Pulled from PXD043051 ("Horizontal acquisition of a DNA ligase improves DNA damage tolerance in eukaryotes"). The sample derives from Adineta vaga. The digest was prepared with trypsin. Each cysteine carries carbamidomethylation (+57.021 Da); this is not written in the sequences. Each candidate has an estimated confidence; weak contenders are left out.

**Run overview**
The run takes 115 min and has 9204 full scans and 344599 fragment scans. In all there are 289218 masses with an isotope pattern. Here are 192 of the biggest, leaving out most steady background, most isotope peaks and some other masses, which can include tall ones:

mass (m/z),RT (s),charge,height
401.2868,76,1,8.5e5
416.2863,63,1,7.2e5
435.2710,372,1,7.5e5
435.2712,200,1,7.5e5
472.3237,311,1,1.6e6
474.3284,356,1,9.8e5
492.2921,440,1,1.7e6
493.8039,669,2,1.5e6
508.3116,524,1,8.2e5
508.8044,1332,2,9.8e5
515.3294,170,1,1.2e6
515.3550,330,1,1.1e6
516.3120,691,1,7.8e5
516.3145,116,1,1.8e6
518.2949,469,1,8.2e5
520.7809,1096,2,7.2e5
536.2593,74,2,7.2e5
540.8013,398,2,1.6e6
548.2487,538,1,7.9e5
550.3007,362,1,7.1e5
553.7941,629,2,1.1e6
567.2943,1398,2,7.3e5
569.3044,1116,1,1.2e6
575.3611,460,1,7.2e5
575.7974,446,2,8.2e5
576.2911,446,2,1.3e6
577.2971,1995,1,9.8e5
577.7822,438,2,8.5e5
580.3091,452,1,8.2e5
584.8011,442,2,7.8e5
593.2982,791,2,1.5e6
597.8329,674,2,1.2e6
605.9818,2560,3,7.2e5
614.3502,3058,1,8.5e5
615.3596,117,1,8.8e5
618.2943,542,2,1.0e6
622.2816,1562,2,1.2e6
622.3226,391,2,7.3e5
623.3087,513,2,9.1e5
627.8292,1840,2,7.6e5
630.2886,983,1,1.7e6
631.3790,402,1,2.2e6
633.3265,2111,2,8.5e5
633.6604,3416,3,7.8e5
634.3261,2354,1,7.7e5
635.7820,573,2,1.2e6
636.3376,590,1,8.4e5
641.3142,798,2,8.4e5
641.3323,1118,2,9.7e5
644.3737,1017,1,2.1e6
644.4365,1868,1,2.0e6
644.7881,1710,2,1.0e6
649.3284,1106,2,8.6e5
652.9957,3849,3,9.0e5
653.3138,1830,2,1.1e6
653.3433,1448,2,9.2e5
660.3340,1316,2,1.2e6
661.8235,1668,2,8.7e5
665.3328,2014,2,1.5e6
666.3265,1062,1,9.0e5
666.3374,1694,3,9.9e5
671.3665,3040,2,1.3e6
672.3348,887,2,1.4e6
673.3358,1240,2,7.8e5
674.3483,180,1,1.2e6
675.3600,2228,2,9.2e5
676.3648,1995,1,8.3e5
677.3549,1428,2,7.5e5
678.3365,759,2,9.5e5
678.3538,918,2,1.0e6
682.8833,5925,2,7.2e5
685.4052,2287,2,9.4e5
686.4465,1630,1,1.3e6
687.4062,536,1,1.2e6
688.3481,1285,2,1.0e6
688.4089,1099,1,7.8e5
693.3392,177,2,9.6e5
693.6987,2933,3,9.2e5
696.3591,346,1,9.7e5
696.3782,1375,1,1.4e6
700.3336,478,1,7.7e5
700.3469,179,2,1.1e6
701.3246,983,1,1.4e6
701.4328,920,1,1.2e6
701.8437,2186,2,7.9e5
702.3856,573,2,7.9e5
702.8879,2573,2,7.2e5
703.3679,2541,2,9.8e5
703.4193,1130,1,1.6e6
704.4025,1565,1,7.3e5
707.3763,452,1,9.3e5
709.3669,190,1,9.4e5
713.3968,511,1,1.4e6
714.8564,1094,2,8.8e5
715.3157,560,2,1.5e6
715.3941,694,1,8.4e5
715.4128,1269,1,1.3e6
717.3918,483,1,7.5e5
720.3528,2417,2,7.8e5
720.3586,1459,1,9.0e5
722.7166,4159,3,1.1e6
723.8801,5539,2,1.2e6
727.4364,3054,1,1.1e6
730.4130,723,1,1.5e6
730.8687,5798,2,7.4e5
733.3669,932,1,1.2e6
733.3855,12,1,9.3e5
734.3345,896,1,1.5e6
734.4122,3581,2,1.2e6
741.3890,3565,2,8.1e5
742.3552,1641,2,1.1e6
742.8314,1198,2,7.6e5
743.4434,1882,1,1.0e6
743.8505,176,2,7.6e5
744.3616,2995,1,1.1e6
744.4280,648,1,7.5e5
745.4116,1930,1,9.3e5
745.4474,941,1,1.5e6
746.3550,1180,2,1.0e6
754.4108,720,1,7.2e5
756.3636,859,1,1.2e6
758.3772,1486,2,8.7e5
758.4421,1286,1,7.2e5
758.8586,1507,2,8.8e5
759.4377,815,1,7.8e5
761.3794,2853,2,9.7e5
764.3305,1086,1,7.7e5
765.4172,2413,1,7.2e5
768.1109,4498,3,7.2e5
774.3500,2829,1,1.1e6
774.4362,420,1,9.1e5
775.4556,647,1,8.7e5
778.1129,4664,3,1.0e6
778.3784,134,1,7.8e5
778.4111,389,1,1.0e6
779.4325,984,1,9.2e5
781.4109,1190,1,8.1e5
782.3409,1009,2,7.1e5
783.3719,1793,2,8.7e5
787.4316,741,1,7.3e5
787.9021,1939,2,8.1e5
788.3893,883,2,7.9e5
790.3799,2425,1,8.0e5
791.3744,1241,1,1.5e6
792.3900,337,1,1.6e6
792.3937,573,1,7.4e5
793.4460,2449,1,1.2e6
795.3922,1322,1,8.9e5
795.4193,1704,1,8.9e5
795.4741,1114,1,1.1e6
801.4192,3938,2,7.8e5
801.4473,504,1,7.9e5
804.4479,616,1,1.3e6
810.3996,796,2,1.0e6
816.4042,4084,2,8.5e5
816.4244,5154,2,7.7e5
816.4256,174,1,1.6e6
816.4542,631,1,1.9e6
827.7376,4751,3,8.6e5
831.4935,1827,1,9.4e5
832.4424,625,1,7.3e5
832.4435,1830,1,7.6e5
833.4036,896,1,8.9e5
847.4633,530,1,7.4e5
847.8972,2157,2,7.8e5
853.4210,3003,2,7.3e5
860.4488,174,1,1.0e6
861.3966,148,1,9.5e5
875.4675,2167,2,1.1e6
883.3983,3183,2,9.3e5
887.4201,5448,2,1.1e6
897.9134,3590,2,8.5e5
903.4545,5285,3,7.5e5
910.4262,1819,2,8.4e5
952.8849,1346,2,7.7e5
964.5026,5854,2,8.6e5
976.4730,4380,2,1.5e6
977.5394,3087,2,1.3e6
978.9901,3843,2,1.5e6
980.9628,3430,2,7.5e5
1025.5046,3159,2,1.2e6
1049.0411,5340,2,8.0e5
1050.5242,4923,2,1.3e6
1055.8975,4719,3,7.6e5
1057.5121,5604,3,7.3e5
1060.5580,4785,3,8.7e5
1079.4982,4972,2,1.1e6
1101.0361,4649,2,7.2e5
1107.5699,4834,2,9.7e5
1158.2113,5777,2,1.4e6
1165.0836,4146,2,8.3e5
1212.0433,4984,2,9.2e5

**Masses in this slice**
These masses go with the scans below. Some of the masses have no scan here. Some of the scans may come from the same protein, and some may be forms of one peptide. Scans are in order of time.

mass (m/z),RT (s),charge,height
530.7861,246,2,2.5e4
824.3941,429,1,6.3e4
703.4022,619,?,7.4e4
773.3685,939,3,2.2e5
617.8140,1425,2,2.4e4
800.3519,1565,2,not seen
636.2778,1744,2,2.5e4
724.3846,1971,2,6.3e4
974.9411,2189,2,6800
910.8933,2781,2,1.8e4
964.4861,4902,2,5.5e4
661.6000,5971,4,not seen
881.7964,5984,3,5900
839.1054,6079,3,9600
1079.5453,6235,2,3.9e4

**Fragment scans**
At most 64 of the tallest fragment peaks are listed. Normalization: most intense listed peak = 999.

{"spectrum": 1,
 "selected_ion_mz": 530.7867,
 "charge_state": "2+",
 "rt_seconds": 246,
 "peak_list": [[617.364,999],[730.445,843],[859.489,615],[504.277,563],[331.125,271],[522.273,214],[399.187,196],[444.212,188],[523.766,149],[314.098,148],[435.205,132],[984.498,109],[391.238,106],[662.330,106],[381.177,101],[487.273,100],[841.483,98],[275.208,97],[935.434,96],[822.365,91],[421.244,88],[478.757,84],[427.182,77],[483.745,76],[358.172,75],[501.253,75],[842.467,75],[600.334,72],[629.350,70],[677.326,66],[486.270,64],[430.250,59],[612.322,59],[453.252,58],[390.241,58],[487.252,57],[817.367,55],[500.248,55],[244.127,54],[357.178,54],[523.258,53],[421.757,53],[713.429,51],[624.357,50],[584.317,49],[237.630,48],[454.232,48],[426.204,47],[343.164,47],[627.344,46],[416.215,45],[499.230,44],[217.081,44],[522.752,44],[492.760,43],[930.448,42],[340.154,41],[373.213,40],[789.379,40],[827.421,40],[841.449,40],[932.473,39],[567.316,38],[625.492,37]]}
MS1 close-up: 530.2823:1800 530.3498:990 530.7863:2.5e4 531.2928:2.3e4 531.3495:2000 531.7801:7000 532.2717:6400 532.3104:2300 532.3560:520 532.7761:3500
Candidate peptides:
- SNELINDKK | 0.99
From: Phosphoglucomutase-2 (EDS130_LOCUS36944, A0A815LVW8, Adineta ricciae)
Annotation: 244.127 (y4-17^2) | 275.208 (y2) | 314.098 (b3-17) | 331.125 (b3) | 343.164 (int(IND)) | 357.178 (int(NEL)) | 358.172 (int(NDK)) | 373.213 (y3-17) | 390.241 (y3) | 416.215 (a4) | 421.244 (y7-18^2) | 426.204 (b4-18) | 427.182 (b4-17) | 430.250 (y7^2) | 444.212 (b4) | 478.757 (y8-17^2) | 486.270 (y4-18) | 487.252 (y4-17) | 487.273 (y8^2) | 504.277 (y4) | 522.273 (precursor-17^2) | 600.334 (y5-17) | 617.364 (y5) | 713.429 (y6-17) | 730.445 (y6) | 841.483 (y7-18) | 842.467 (y7-17) | 859.489 (y7)

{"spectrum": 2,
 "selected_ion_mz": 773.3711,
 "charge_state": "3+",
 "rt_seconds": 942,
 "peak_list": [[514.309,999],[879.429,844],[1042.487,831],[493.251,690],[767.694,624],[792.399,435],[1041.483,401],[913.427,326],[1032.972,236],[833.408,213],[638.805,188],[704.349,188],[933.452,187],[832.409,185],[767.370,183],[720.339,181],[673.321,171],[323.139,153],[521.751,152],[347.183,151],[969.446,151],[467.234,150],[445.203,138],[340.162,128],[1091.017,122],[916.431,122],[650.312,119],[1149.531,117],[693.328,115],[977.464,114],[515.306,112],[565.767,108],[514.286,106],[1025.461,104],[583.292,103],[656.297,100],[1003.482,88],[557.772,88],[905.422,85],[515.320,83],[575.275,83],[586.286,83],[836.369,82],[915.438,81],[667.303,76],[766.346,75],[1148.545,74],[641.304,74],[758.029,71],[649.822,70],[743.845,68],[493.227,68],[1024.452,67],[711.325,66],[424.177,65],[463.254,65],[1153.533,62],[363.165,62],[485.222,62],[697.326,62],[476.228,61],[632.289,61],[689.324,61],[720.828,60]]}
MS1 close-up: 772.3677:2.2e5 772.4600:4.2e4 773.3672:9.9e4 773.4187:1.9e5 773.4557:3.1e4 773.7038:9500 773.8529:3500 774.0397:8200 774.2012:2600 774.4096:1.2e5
Candidate peptides: not identified

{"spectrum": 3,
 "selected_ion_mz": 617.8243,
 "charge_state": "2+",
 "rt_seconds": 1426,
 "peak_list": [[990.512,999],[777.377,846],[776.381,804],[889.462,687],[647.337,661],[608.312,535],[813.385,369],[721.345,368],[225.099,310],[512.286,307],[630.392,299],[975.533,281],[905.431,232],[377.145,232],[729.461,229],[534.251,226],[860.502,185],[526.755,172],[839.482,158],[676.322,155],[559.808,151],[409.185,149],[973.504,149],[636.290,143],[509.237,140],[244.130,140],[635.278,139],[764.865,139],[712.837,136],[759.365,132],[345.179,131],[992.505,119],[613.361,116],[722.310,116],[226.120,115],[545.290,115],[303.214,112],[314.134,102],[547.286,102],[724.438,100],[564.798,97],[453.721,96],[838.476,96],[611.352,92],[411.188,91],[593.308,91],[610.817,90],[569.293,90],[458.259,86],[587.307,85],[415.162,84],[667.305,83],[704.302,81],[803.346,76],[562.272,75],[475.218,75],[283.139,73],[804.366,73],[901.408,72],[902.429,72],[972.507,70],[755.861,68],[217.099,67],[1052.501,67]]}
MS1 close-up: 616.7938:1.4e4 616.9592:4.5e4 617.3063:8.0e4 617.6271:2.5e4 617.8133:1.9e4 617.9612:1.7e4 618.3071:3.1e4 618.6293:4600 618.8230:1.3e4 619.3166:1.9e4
Candidate peptides: no peptide assigned
Seems to contain ions of: SHPSPESCENLVHEVK [z=3] - 225.099 (b2) | 409.185 (b4) | 512.286 (y4) | 611.352 (y5) | 635.278 (b6) | 722.310 (b7) | 724.438 (y6) | 838.476 (y7)

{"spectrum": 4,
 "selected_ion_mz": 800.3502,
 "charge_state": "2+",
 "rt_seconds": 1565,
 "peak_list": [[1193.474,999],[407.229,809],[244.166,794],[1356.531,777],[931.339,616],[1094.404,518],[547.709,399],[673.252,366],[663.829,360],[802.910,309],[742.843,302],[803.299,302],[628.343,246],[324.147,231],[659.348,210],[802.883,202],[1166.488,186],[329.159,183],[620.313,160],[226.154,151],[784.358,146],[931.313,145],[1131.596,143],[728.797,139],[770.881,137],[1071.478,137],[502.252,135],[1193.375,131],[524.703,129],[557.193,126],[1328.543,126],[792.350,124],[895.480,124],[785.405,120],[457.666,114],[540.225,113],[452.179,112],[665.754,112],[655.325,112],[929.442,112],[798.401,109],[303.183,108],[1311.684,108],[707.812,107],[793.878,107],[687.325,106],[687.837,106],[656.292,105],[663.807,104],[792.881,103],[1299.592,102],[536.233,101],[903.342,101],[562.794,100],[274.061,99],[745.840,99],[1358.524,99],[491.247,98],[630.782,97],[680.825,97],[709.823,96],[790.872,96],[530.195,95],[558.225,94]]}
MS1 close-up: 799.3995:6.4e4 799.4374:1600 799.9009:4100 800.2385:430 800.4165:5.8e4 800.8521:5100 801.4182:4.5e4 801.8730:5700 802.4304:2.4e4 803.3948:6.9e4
Candidate peptides: no peptide assigned

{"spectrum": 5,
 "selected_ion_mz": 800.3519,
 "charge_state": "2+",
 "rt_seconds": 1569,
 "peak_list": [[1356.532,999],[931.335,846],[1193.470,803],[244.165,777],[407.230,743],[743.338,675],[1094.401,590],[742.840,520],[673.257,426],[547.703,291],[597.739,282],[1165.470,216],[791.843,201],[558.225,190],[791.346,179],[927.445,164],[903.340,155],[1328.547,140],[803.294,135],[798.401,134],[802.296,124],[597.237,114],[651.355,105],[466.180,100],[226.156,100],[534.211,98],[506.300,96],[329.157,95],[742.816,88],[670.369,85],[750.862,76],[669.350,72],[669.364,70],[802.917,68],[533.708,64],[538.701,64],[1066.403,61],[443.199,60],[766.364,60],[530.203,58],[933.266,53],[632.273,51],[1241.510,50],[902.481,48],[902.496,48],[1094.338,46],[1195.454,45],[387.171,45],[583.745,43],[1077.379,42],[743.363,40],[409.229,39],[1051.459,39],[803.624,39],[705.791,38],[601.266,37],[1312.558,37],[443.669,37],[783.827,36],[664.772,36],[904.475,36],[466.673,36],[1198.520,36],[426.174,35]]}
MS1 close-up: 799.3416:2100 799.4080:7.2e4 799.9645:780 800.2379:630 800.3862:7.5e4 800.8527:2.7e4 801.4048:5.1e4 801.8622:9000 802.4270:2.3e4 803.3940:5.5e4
Candidate peptides: none found

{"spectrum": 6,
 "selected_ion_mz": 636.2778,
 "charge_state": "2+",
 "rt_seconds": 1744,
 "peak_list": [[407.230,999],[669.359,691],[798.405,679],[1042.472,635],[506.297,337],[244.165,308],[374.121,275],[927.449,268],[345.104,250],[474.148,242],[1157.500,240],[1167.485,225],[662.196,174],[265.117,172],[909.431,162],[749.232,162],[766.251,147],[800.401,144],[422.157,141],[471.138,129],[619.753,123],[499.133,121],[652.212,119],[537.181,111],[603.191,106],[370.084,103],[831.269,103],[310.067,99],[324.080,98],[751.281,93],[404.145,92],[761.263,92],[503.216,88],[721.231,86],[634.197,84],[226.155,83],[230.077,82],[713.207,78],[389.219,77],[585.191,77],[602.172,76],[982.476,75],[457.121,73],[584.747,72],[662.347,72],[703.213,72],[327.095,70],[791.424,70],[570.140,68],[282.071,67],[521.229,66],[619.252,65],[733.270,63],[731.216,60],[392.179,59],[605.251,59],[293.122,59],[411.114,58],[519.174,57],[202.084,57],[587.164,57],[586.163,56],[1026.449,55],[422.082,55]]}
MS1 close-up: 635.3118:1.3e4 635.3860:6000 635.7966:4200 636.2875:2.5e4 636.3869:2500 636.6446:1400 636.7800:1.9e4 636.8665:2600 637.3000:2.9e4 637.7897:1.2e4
Candidate peptides: not identified

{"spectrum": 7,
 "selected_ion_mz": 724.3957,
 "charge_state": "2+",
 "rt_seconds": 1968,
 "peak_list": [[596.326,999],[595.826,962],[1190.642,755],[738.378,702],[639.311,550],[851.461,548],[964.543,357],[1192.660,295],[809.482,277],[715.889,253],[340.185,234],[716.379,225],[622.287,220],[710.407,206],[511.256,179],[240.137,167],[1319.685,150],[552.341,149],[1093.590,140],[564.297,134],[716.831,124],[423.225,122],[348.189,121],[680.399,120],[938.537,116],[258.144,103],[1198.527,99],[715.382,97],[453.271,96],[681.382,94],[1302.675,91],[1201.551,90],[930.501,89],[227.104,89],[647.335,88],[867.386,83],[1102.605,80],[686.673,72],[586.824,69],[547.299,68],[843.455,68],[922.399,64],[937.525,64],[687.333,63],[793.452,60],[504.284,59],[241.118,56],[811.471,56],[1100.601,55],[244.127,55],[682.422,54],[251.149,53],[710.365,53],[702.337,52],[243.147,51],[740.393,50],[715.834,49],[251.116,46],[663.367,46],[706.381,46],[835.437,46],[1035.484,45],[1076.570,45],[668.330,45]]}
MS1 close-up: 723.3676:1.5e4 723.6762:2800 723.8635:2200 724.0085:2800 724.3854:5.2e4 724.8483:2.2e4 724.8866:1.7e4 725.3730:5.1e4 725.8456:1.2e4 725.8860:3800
Candidate peptides:
- KEPEILVQYSNK | 0.99
From: Phosphoglucomutase-2 (EDS130_LOCUS36944, A0A815LVW8, Adineta ricciae)
Annotation: 227.104 (int(EP)) | 240.137 (b2-18) | 241.118 (b2-17) | 243.147 (y2-18) | 244.127 (y2-17) | 258.144 (b2) | 340.185 (int(PEI)) | 348.189 (y3) | 453.271 (int(PEIL)) | 504.284 (int(LVQY)) | 511.256 (y4) | 547.299 (y9^2) | 552.341 (int(PEILV)) | 586.824 (y10-18^2) | 595.826 (y10^2) | 596.326 (y10^2+i) | 622.287 (y5-17) | 639.311 (y5) | 680.399 (int(PEILVQ)) | 710.407 (b6) | 715.382 (precursor-18^2) | 715.889 (precursor-17^2) | 738.378 (y6) | 809.482 (b7) | 851.461 (y7) | 964.543 (y8) | 1076.570 (y9-17) | 1093.590 (y9) | 1100.601 (b9) | 1190.642 (y10) | 1319.685 (y11)

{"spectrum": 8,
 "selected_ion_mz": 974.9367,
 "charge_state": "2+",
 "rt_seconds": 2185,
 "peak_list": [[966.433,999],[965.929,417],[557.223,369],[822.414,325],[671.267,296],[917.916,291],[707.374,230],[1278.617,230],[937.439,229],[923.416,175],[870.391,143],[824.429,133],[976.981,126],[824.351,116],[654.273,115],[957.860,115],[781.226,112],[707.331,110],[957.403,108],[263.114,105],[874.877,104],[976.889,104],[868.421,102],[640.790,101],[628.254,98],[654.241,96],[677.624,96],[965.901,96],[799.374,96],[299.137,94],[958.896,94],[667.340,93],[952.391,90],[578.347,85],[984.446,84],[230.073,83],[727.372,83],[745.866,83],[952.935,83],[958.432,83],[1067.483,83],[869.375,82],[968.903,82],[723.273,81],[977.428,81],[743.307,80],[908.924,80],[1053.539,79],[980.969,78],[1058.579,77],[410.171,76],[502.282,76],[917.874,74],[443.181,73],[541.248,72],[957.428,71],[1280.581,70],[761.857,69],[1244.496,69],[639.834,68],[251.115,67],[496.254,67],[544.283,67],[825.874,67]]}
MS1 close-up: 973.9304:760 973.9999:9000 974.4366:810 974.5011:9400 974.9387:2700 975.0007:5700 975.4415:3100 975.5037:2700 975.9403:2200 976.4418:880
Candidate peptides:
- NPSEENPMIDDEQFRK | 0.99
From: Phosphoglucomutase-2 (EDS130_LOCUS36944, A0A815LVW8, Adineta ricciae)
Annotation: 299.137 (b3) | 410.171 (b4-18) | 443.181 (int(PSEE)) | 557.223 (b5) | 578.347 (y4) | 654.241 (b6-17) | 654.273 (int(PSEENP)) | 671.267 (b6) | 707.374 (y5) | 822.414 (y6) | 825.874 (y13^2) | 869.375 (y14^2) | 908.924 (y15-18^2) | 917.916 (y15^2) | 937.439 (y7) | 965.929 (precursor-18^2) | 966.433 (precursor-17^2) | 1278.617 (y10)

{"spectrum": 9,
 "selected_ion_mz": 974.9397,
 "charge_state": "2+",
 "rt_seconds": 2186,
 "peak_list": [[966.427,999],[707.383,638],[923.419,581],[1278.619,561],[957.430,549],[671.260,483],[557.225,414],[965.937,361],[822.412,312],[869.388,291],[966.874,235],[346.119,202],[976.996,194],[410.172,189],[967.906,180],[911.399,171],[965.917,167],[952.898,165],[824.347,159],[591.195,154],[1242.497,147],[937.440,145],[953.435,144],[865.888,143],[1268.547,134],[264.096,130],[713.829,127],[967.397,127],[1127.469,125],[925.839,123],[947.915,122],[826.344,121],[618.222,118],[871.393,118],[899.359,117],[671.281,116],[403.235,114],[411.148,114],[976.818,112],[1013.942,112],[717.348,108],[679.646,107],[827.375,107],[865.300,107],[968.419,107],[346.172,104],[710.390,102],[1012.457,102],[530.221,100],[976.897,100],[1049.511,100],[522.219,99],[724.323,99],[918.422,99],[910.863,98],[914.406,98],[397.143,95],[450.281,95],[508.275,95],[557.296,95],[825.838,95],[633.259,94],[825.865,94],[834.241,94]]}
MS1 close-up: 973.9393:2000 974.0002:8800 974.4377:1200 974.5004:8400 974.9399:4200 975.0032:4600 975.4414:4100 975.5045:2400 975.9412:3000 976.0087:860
Same precursor as scan 8 and at about the same time. Recurring here: that scan's b5, b6, y5, y6, y7, y10, y13^2 and y14^2.
Candidate peptides:
- NPSEENPMIDDEQFRK | 0.95
From: Phosphoglucomutase-2 (EDS130_LOCUS36944, A0A815LVW8, Adineta ricciae)
Annotation: 410.172 (b4-18) | 411.148 (b4-17) | 450.281 (y3) | 557.225 (b5) | 671.260 (b6) | 707.383 (y5) | 822.412 (y6) | 825.865 (y13^2) | 869.388 (y14^2) | 899.359 (b8) | 937.440 (y7) | 965.937 (precursor-18^2) | 966.427 (precursor-17^2) | 1012.457 (b9) | 1127.469 (b10) | 1242.497 (b11) | 1278.619 (y10)

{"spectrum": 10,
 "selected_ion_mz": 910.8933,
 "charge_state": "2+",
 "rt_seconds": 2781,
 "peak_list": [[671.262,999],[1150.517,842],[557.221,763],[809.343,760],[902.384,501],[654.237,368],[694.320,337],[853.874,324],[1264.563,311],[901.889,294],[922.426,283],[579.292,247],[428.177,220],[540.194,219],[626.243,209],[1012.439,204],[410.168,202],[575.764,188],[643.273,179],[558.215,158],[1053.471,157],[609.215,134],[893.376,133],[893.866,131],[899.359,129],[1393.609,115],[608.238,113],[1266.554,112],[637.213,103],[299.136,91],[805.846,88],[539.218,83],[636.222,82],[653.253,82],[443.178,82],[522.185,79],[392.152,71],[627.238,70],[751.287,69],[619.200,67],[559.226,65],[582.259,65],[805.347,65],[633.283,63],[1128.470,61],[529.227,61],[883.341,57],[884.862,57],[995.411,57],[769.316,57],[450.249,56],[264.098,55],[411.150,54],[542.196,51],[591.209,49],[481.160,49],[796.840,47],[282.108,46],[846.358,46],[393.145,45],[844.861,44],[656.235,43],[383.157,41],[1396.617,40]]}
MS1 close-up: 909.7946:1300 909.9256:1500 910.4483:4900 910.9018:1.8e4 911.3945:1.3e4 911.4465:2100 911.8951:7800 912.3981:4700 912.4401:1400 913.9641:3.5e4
Against scan 8, the neutral mass is about 128.09 Da lighter. Shared peaks include that scan's b3, b5 and b6. Moved by the same mass: that scan's y4 to 450.249 (y3 here), y5 to 579.292 (y4 here), y6 to 694.320 (y5 here), y7 to 809.343 (y6 here), y10 to 1150.517 (y9 here).
Candidate peptides:
- NPSEENPMIDDEQFR | 0.99
From: Phosphoglucomutase-2 (EDS130_LOCUS36944, A0A815LVW8, Adineta ricciae)
Annotation: 282.108 (b3-17) | 299.136 (b3) | 410.168 (b4-18) | 411.150 (b4-17) | 428.177 (b4) | 443.178 (int(PSEE)) | 450.249 (y3) | 529.227 (a5) | 539.218 (b5-18) | 540.194 (b5-17) | 557.221 (b5) | 575.764 (y9^2) | 579.292 (y4) | 643.273 (a6) | 653.253 (b6-18) | 654.237 (b6-17) | 671.262 (b6) | 694.320 (y5) | 751.287 (b7-17) | 796.840 (y13-17^2) | 805.347 (y13^2) | 805.846 (y13^2+i) | 809.343 (y6) | 844.861 (y14-18^2) | 853.874 (y14^2) | 899.359 (b8) | 901.889 (precursor-18^2) | 902.384 (precursor-17^2) | 922.426 (y7) | 995.411 (b9-17) | 1012.439 (b9) | 1053.471 (y8) | 1150.517 (y9) | 1264.563 (y10) | 1393.609 (y11)

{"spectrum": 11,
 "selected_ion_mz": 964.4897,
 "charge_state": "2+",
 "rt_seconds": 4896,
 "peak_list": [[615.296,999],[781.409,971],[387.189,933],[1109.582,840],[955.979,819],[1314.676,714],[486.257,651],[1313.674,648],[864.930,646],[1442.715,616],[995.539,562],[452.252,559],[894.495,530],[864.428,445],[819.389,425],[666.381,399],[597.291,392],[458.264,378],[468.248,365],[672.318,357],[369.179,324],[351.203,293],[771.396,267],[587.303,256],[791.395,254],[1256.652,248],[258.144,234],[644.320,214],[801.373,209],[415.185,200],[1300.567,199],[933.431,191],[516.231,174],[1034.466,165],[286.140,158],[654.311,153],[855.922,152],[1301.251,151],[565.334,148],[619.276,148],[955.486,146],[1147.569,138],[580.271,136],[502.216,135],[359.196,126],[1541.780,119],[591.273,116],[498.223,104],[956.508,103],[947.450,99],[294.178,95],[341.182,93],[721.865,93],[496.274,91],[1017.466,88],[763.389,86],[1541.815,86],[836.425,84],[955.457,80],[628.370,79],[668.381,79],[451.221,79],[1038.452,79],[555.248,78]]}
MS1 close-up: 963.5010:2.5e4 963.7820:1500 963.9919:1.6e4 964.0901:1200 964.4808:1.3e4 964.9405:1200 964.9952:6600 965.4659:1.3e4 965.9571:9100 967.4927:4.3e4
Candidate peptides:
- SIGEVEGFNTIDTLTGFK | 0.99
From: Phosphoglucomutase-2 (EDS130_LOCUS36944, A0A815LVW8, Adineta ricciae)
Annotation: 258.144 (b3) | 286.140 (int(GEV)) | 294.178 (y2) | 351.203 (y3) | 369.179 (b4-18) | 387.189 (b4) | 415.185 (int(GEVE)) | 452.252 (y4) | 458.264 (a5) | 468.248 (b5-18) | 486.257 (b5) | 565.334 (y5) | 587.303 (a6) | 597.291 (b6-18) | 615.296 (b6) | 644.320 (a7) | 654.311 (b7-18) | 666.381 (y6) | 672.318 (b7) | 721.865 (y13^2) | 771.396 (y14^2) | 781.409 (y7) | 791.395 (a8) | 801.373 (b8-18) | 819.389 (b8) | 855.922 (y16-17^2) | 864.428 (y16^2) | 864.930 (y16^2+i) | 894.495 (y8) | 933.431 (b9) | 955.486 (precursor-18^2) | 955.979 (precursor-17^2) | 995.539 (y9) | 1109.582 (y10) | 1147.569 (b11) | 1256.652 (y11) | 1313.674 (y12) | 1314.676 (y12+i) | 1442.715 (y13) | 1541.780 (y14)

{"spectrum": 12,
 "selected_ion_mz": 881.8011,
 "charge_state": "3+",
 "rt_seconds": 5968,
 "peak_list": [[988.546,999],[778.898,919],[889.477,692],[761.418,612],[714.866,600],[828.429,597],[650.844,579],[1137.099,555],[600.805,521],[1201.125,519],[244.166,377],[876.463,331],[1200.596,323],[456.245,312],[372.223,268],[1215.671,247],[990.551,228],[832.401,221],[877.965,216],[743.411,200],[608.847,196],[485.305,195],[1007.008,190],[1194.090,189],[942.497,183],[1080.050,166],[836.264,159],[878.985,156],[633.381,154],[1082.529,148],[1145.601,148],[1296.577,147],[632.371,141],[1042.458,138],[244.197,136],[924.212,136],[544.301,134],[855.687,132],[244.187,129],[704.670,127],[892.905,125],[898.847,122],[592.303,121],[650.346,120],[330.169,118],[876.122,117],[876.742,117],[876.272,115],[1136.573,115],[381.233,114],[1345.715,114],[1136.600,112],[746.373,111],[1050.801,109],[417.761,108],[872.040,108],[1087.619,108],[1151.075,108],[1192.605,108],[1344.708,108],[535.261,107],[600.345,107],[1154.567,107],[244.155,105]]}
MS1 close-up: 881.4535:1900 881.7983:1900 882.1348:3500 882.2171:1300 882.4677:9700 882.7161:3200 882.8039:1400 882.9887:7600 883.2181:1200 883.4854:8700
Candidate peptides:
- KQTKDELDELVEQVVQEFLQPK | 0.99
From: Phosphoglucomutase-2 (EDS130_LOCUS36944, A0A815LVW8, Adineta ricciae)
Annotation: 244.166 (y2) | 372.223 (y3) | 456.245 (int(VEQV)) | 485.305 (y4) | 535.261 (b9-18^2) | 544.301 (y9^2) | 592.303 (b10-17^2) | 600.805 (b10^2) | 632.371 (y5) | 650.346 (b11^2) | 714.866 (b12^2) | 743.411 (y6-18) | 761.418 (y6) | 778.898 (b13^2) | 828.429 (b14^2) | 876.122 (precursor-17^3) | 876.463 (precursor-17^3+i) | 877.965 (b15^2) | 889.477 (y7) | 988.546 (y8) | 1080.050 (b18^2) | 1087.619 (y9) | 1136.600 (b19^2) | 1200.596 (b10) | 1215.671 (y10) | 1344.708 (y11) | 1345.715 (y11+i)

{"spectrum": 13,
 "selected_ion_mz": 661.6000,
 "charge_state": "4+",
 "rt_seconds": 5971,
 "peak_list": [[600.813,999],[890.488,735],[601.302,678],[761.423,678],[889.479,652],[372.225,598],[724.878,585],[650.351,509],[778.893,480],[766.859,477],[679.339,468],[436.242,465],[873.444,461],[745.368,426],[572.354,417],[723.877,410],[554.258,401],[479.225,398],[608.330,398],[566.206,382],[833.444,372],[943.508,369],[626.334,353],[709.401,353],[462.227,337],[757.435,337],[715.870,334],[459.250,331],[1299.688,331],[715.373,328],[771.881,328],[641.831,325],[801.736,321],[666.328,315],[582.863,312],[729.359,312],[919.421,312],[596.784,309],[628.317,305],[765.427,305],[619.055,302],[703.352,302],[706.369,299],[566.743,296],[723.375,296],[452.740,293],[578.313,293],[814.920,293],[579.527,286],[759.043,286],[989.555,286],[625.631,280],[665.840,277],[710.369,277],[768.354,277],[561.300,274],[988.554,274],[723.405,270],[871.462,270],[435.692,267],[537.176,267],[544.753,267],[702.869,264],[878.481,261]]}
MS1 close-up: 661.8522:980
The same neutral mass as scan 12, at another charge and at about the same time. The peaks in common include scan 12's b10^2, b11^2, b13^2, y3, y6, y7 and y8.
Candidate peptides:
- KQTKDELDELVEQVVQEFLQPK | 0.90
From: Phosphoglucomutase-2 (EDS130_LOCUS36944, A0A815LVW8, Adineta ricciae)
Annotation: 372.225 (y3) | 436.242 (y7-18^2) | 600.813 (b10^2) | 608.330 (y10^2) | 641.831 (b11-17^2) | 650.351 (b11^2) | 761.423 (y6) | 778.893 (b13^2) | 871.462 (y7-18) | 889.479 (y7) | 890.488 (y7+i) | 988.554 (y8) | 989.555 (y8+i) | 1299.688 (b11)

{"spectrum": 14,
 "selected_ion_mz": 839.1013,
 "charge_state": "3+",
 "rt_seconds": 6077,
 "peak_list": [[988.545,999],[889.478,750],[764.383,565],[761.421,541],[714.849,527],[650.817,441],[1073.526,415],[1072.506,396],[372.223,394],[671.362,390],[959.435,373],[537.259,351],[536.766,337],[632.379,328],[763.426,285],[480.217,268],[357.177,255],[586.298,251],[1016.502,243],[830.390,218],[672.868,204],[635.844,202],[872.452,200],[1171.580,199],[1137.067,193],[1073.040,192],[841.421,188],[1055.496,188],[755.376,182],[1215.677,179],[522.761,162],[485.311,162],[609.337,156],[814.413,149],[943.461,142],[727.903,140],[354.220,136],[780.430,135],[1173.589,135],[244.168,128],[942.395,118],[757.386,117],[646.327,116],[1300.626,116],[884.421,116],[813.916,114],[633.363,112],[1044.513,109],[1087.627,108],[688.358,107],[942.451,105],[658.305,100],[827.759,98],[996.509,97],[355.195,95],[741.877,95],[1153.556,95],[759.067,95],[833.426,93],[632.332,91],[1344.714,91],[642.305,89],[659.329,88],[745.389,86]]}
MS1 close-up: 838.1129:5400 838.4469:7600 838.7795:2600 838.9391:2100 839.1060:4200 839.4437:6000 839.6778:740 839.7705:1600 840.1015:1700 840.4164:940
Compared with scan 13, this peptide measures about 128.09 Da lighter. Recurring here: scan 13's y3, y6, y7 and y8. Moved by the same mass, divided by the ion's charge: that scan's b10^2 to 536.766 (b9^2 here), b11 to 1171.580 (b10 here), b11^2 to 586.298 (b10^2 here), b13^2 to 714.849 (b12^2 here).
Candidate peptides:
- QTKDELDELVEQVVQEFLQPK | 0.99
From: Phosphoglucomutase-2 (EDS130_LOCUS36944, A0A815LVW8, Adineta ricciae)
Annotation: 244.168 (y2) | 355.195 (y3-17) | 357.177 (int(VEQ)) | 372.223 (y3) | 480.217 (b8^2) | 485.311 (y4) | 536.766 (b9^2) | 586.298 (b10^2) | 632.379 (y5) | 642.305 (b11-17^2) | 650.817 (b11^2) | 672.868 (y11^2) | 714.849 (b12^2) | 755.376 (b13-18^2) | 761.421 (y6) | 764.383 (b13^2) | 813.916 (b14^2) | 814.413 (b14^2+i) | 830.390 (b7) | 833.426 (precursor-17^3) | 872.452 (y7-17) | 889.478 (y7) | 942.395 (b8-17) | 959.435 (b8) | 988.545 (y8) | 1055.496 (b9-17) | 1072.506 (b9) | 1087.627 (y9) | 1171.580 (b10) | 1215.677 (y10) | 1300.626 (b11) | 1344.714 (y11)

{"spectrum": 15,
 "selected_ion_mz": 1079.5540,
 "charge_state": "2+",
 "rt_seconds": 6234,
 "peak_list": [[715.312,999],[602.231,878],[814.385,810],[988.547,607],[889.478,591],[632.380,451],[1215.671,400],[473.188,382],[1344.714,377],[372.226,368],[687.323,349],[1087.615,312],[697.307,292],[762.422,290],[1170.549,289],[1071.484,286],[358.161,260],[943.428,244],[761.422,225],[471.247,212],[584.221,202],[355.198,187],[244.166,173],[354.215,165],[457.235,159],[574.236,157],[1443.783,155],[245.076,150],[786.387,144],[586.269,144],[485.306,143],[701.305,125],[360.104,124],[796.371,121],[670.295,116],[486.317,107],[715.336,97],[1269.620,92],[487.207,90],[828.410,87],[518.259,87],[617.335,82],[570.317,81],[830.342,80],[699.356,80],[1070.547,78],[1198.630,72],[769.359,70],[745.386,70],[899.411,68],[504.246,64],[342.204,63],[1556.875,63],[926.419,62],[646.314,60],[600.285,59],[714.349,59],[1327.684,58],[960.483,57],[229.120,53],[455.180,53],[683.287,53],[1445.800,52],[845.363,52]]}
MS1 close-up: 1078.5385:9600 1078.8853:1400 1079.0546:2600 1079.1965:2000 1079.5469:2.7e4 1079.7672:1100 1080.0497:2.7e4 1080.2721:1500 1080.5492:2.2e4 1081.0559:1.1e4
Against scan 14, this peptide measures about 357.19 Da lighter. Shared peaks include scan 14's y4, y5, y6, y7, y8, y9, y10 and y11. Moved by the same mass: scan 14's b9 to 715.312 (b6 here), b10 to 814.385 (b7 here), b11 to 943.428 (b8 here).
Candidate peptides:
- DELDELVEQVVQEFLQPK | 0.99
From: Phosphoglucomutase-2 (EDS130_LOCUS36944, A0A815LVW8, Adineta ricciae)
Annotation: 229.120 (int(LD)) | 244.166 (y2) | 245.076 (b2) | 342.204 (int(ELV)) | 354.215 (y3-18) | 355.198 (y3-17) | 358.161 (b3) | 372.226 (y3) | 455.180 (b4-18) | 471.247 (int(LDEL)) | 473.188 (b4) | 485.306 (y4) | 487.207 (int(ELDE)) | 504.246 (int(VQEF)) | 518.259 (int(QEFL)) | 574.236 (a5) | 584.221 (b5-18) | 602.231 (b5) | 632.380 (y5) | 687.323 (a6) | 697.307 (b6-18) | 715.312 (b6) | 761.422 (y6) | 786.387 (a7) | 796.371 (b7-18) | 814.385 (b7) | 889.478 (y7) | 943.428 (b8) | 988.547 (y8) | 1070.547 (precursor-18^2) | 1071.484 (b9) | 1087.615 (y9) | 1170.549 (b10) | 1215.671 (y10) | 1269.620 (b11) | 1327.684 (y11-17) | 1344.714 (y11) | 1443.783 (y12) | 1556.875 (y13)

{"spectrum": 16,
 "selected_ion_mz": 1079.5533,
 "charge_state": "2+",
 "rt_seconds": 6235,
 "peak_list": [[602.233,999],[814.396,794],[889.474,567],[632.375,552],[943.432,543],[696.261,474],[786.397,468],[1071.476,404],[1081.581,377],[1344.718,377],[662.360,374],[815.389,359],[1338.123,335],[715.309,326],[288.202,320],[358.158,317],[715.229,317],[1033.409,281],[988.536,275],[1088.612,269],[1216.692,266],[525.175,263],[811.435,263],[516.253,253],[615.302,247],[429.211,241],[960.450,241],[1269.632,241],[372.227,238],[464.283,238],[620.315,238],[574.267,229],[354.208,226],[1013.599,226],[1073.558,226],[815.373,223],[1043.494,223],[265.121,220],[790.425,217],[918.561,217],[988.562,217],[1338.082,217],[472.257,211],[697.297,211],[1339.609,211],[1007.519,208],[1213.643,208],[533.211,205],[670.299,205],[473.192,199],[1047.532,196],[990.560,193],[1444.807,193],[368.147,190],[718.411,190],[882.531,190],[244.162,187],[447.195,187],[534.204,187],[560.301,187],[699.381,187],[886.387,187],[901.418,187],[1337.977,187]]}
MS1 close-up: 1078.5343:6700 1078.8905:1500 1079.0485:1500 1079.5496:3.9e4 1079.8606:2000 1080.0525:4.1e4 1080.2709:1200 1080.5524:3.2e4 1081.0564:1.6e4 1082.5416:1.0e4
The same precursor as scan 15 and at about the same time. Shared peaks include that scan's b9, b11, y2, y3, y5, y7, y8 and y11.
Candidate peptides:
- DELDELVEQVVQEFLQPK | 0.99
From: Phosphoglucomutase-2 (EDS130_LOCUS36944, A0A815LVW8, Adineta ricciae)
Annotation: 244.162 (y2) | 358.158 (b3) | 372.227 (y3) | 473.192 (b4) | 602.233 (b5) | 632.375 (y5) | 697.297 (b6-18) | 715.309 (b6) | 814.396 (b7) | 889.474 (y7) | 943.432 (b8) | 988.536 (y8) | 1043.494 (a9) | 1071.476 (b9) | 1269.632 (b11) | 1344.718 (y11)

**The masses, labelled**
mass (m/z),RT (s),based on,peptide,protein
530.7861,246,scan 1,SNELINDKK,Phosphoglucomutase-2 (A0A815LVW8)
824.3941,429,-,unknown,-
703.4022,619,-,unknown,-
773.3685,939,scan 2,unknown,-
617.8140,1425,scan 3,unknown,-
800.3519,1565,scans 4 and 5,unknown,-
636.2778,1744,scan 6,unknown,-
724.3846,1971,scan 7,KEPEILVQYSNK,Phosphoglucomutase-2 (A0A815LVW8)
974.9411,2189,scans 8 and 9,NPSEENPMIDDEQFRK,Phosphoglucomutase-2 (A0A815LVW8)
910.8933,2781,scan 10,NPSEENPMIDDEQFR,Phosphoglucomutase-2 (A0A815LVW8)
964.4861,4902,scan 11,SIGEVEGFNTIDTLTGFK,Phosphoglucomutase-2 (A0A815LVW8)
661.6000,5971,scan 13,KQTKDELDELVEQVVQEFLQPK,Phosphoglucomutase-2 (A0A815LVW8)
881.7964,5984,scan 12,KQTKDELDELVEQVVQEFLQPK,Phosphoglucomutase-2 (A0A815LVW8)
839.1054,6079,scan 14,QTKDELDELVEQVVQEFLQPK,Phosphoglucomutase-2 (A0A815LVW8)
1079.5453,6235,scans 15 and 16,DELDELVEQVVQEFLQPK,Phosphoglucomutase-2 (A0A815LVW8)

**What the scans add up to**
- Scans 1, 7, 8, 9, 10, 11, 12, 13, 14, 15 and 16: 8 peptides of Phosphoglucomutase-2 (EDS130_LOCUS36944, A0A815LVW8, Adineta ricciae). These scans cover residues 370-387, 393-401, 503-514 and 616-652 of its 664 residues.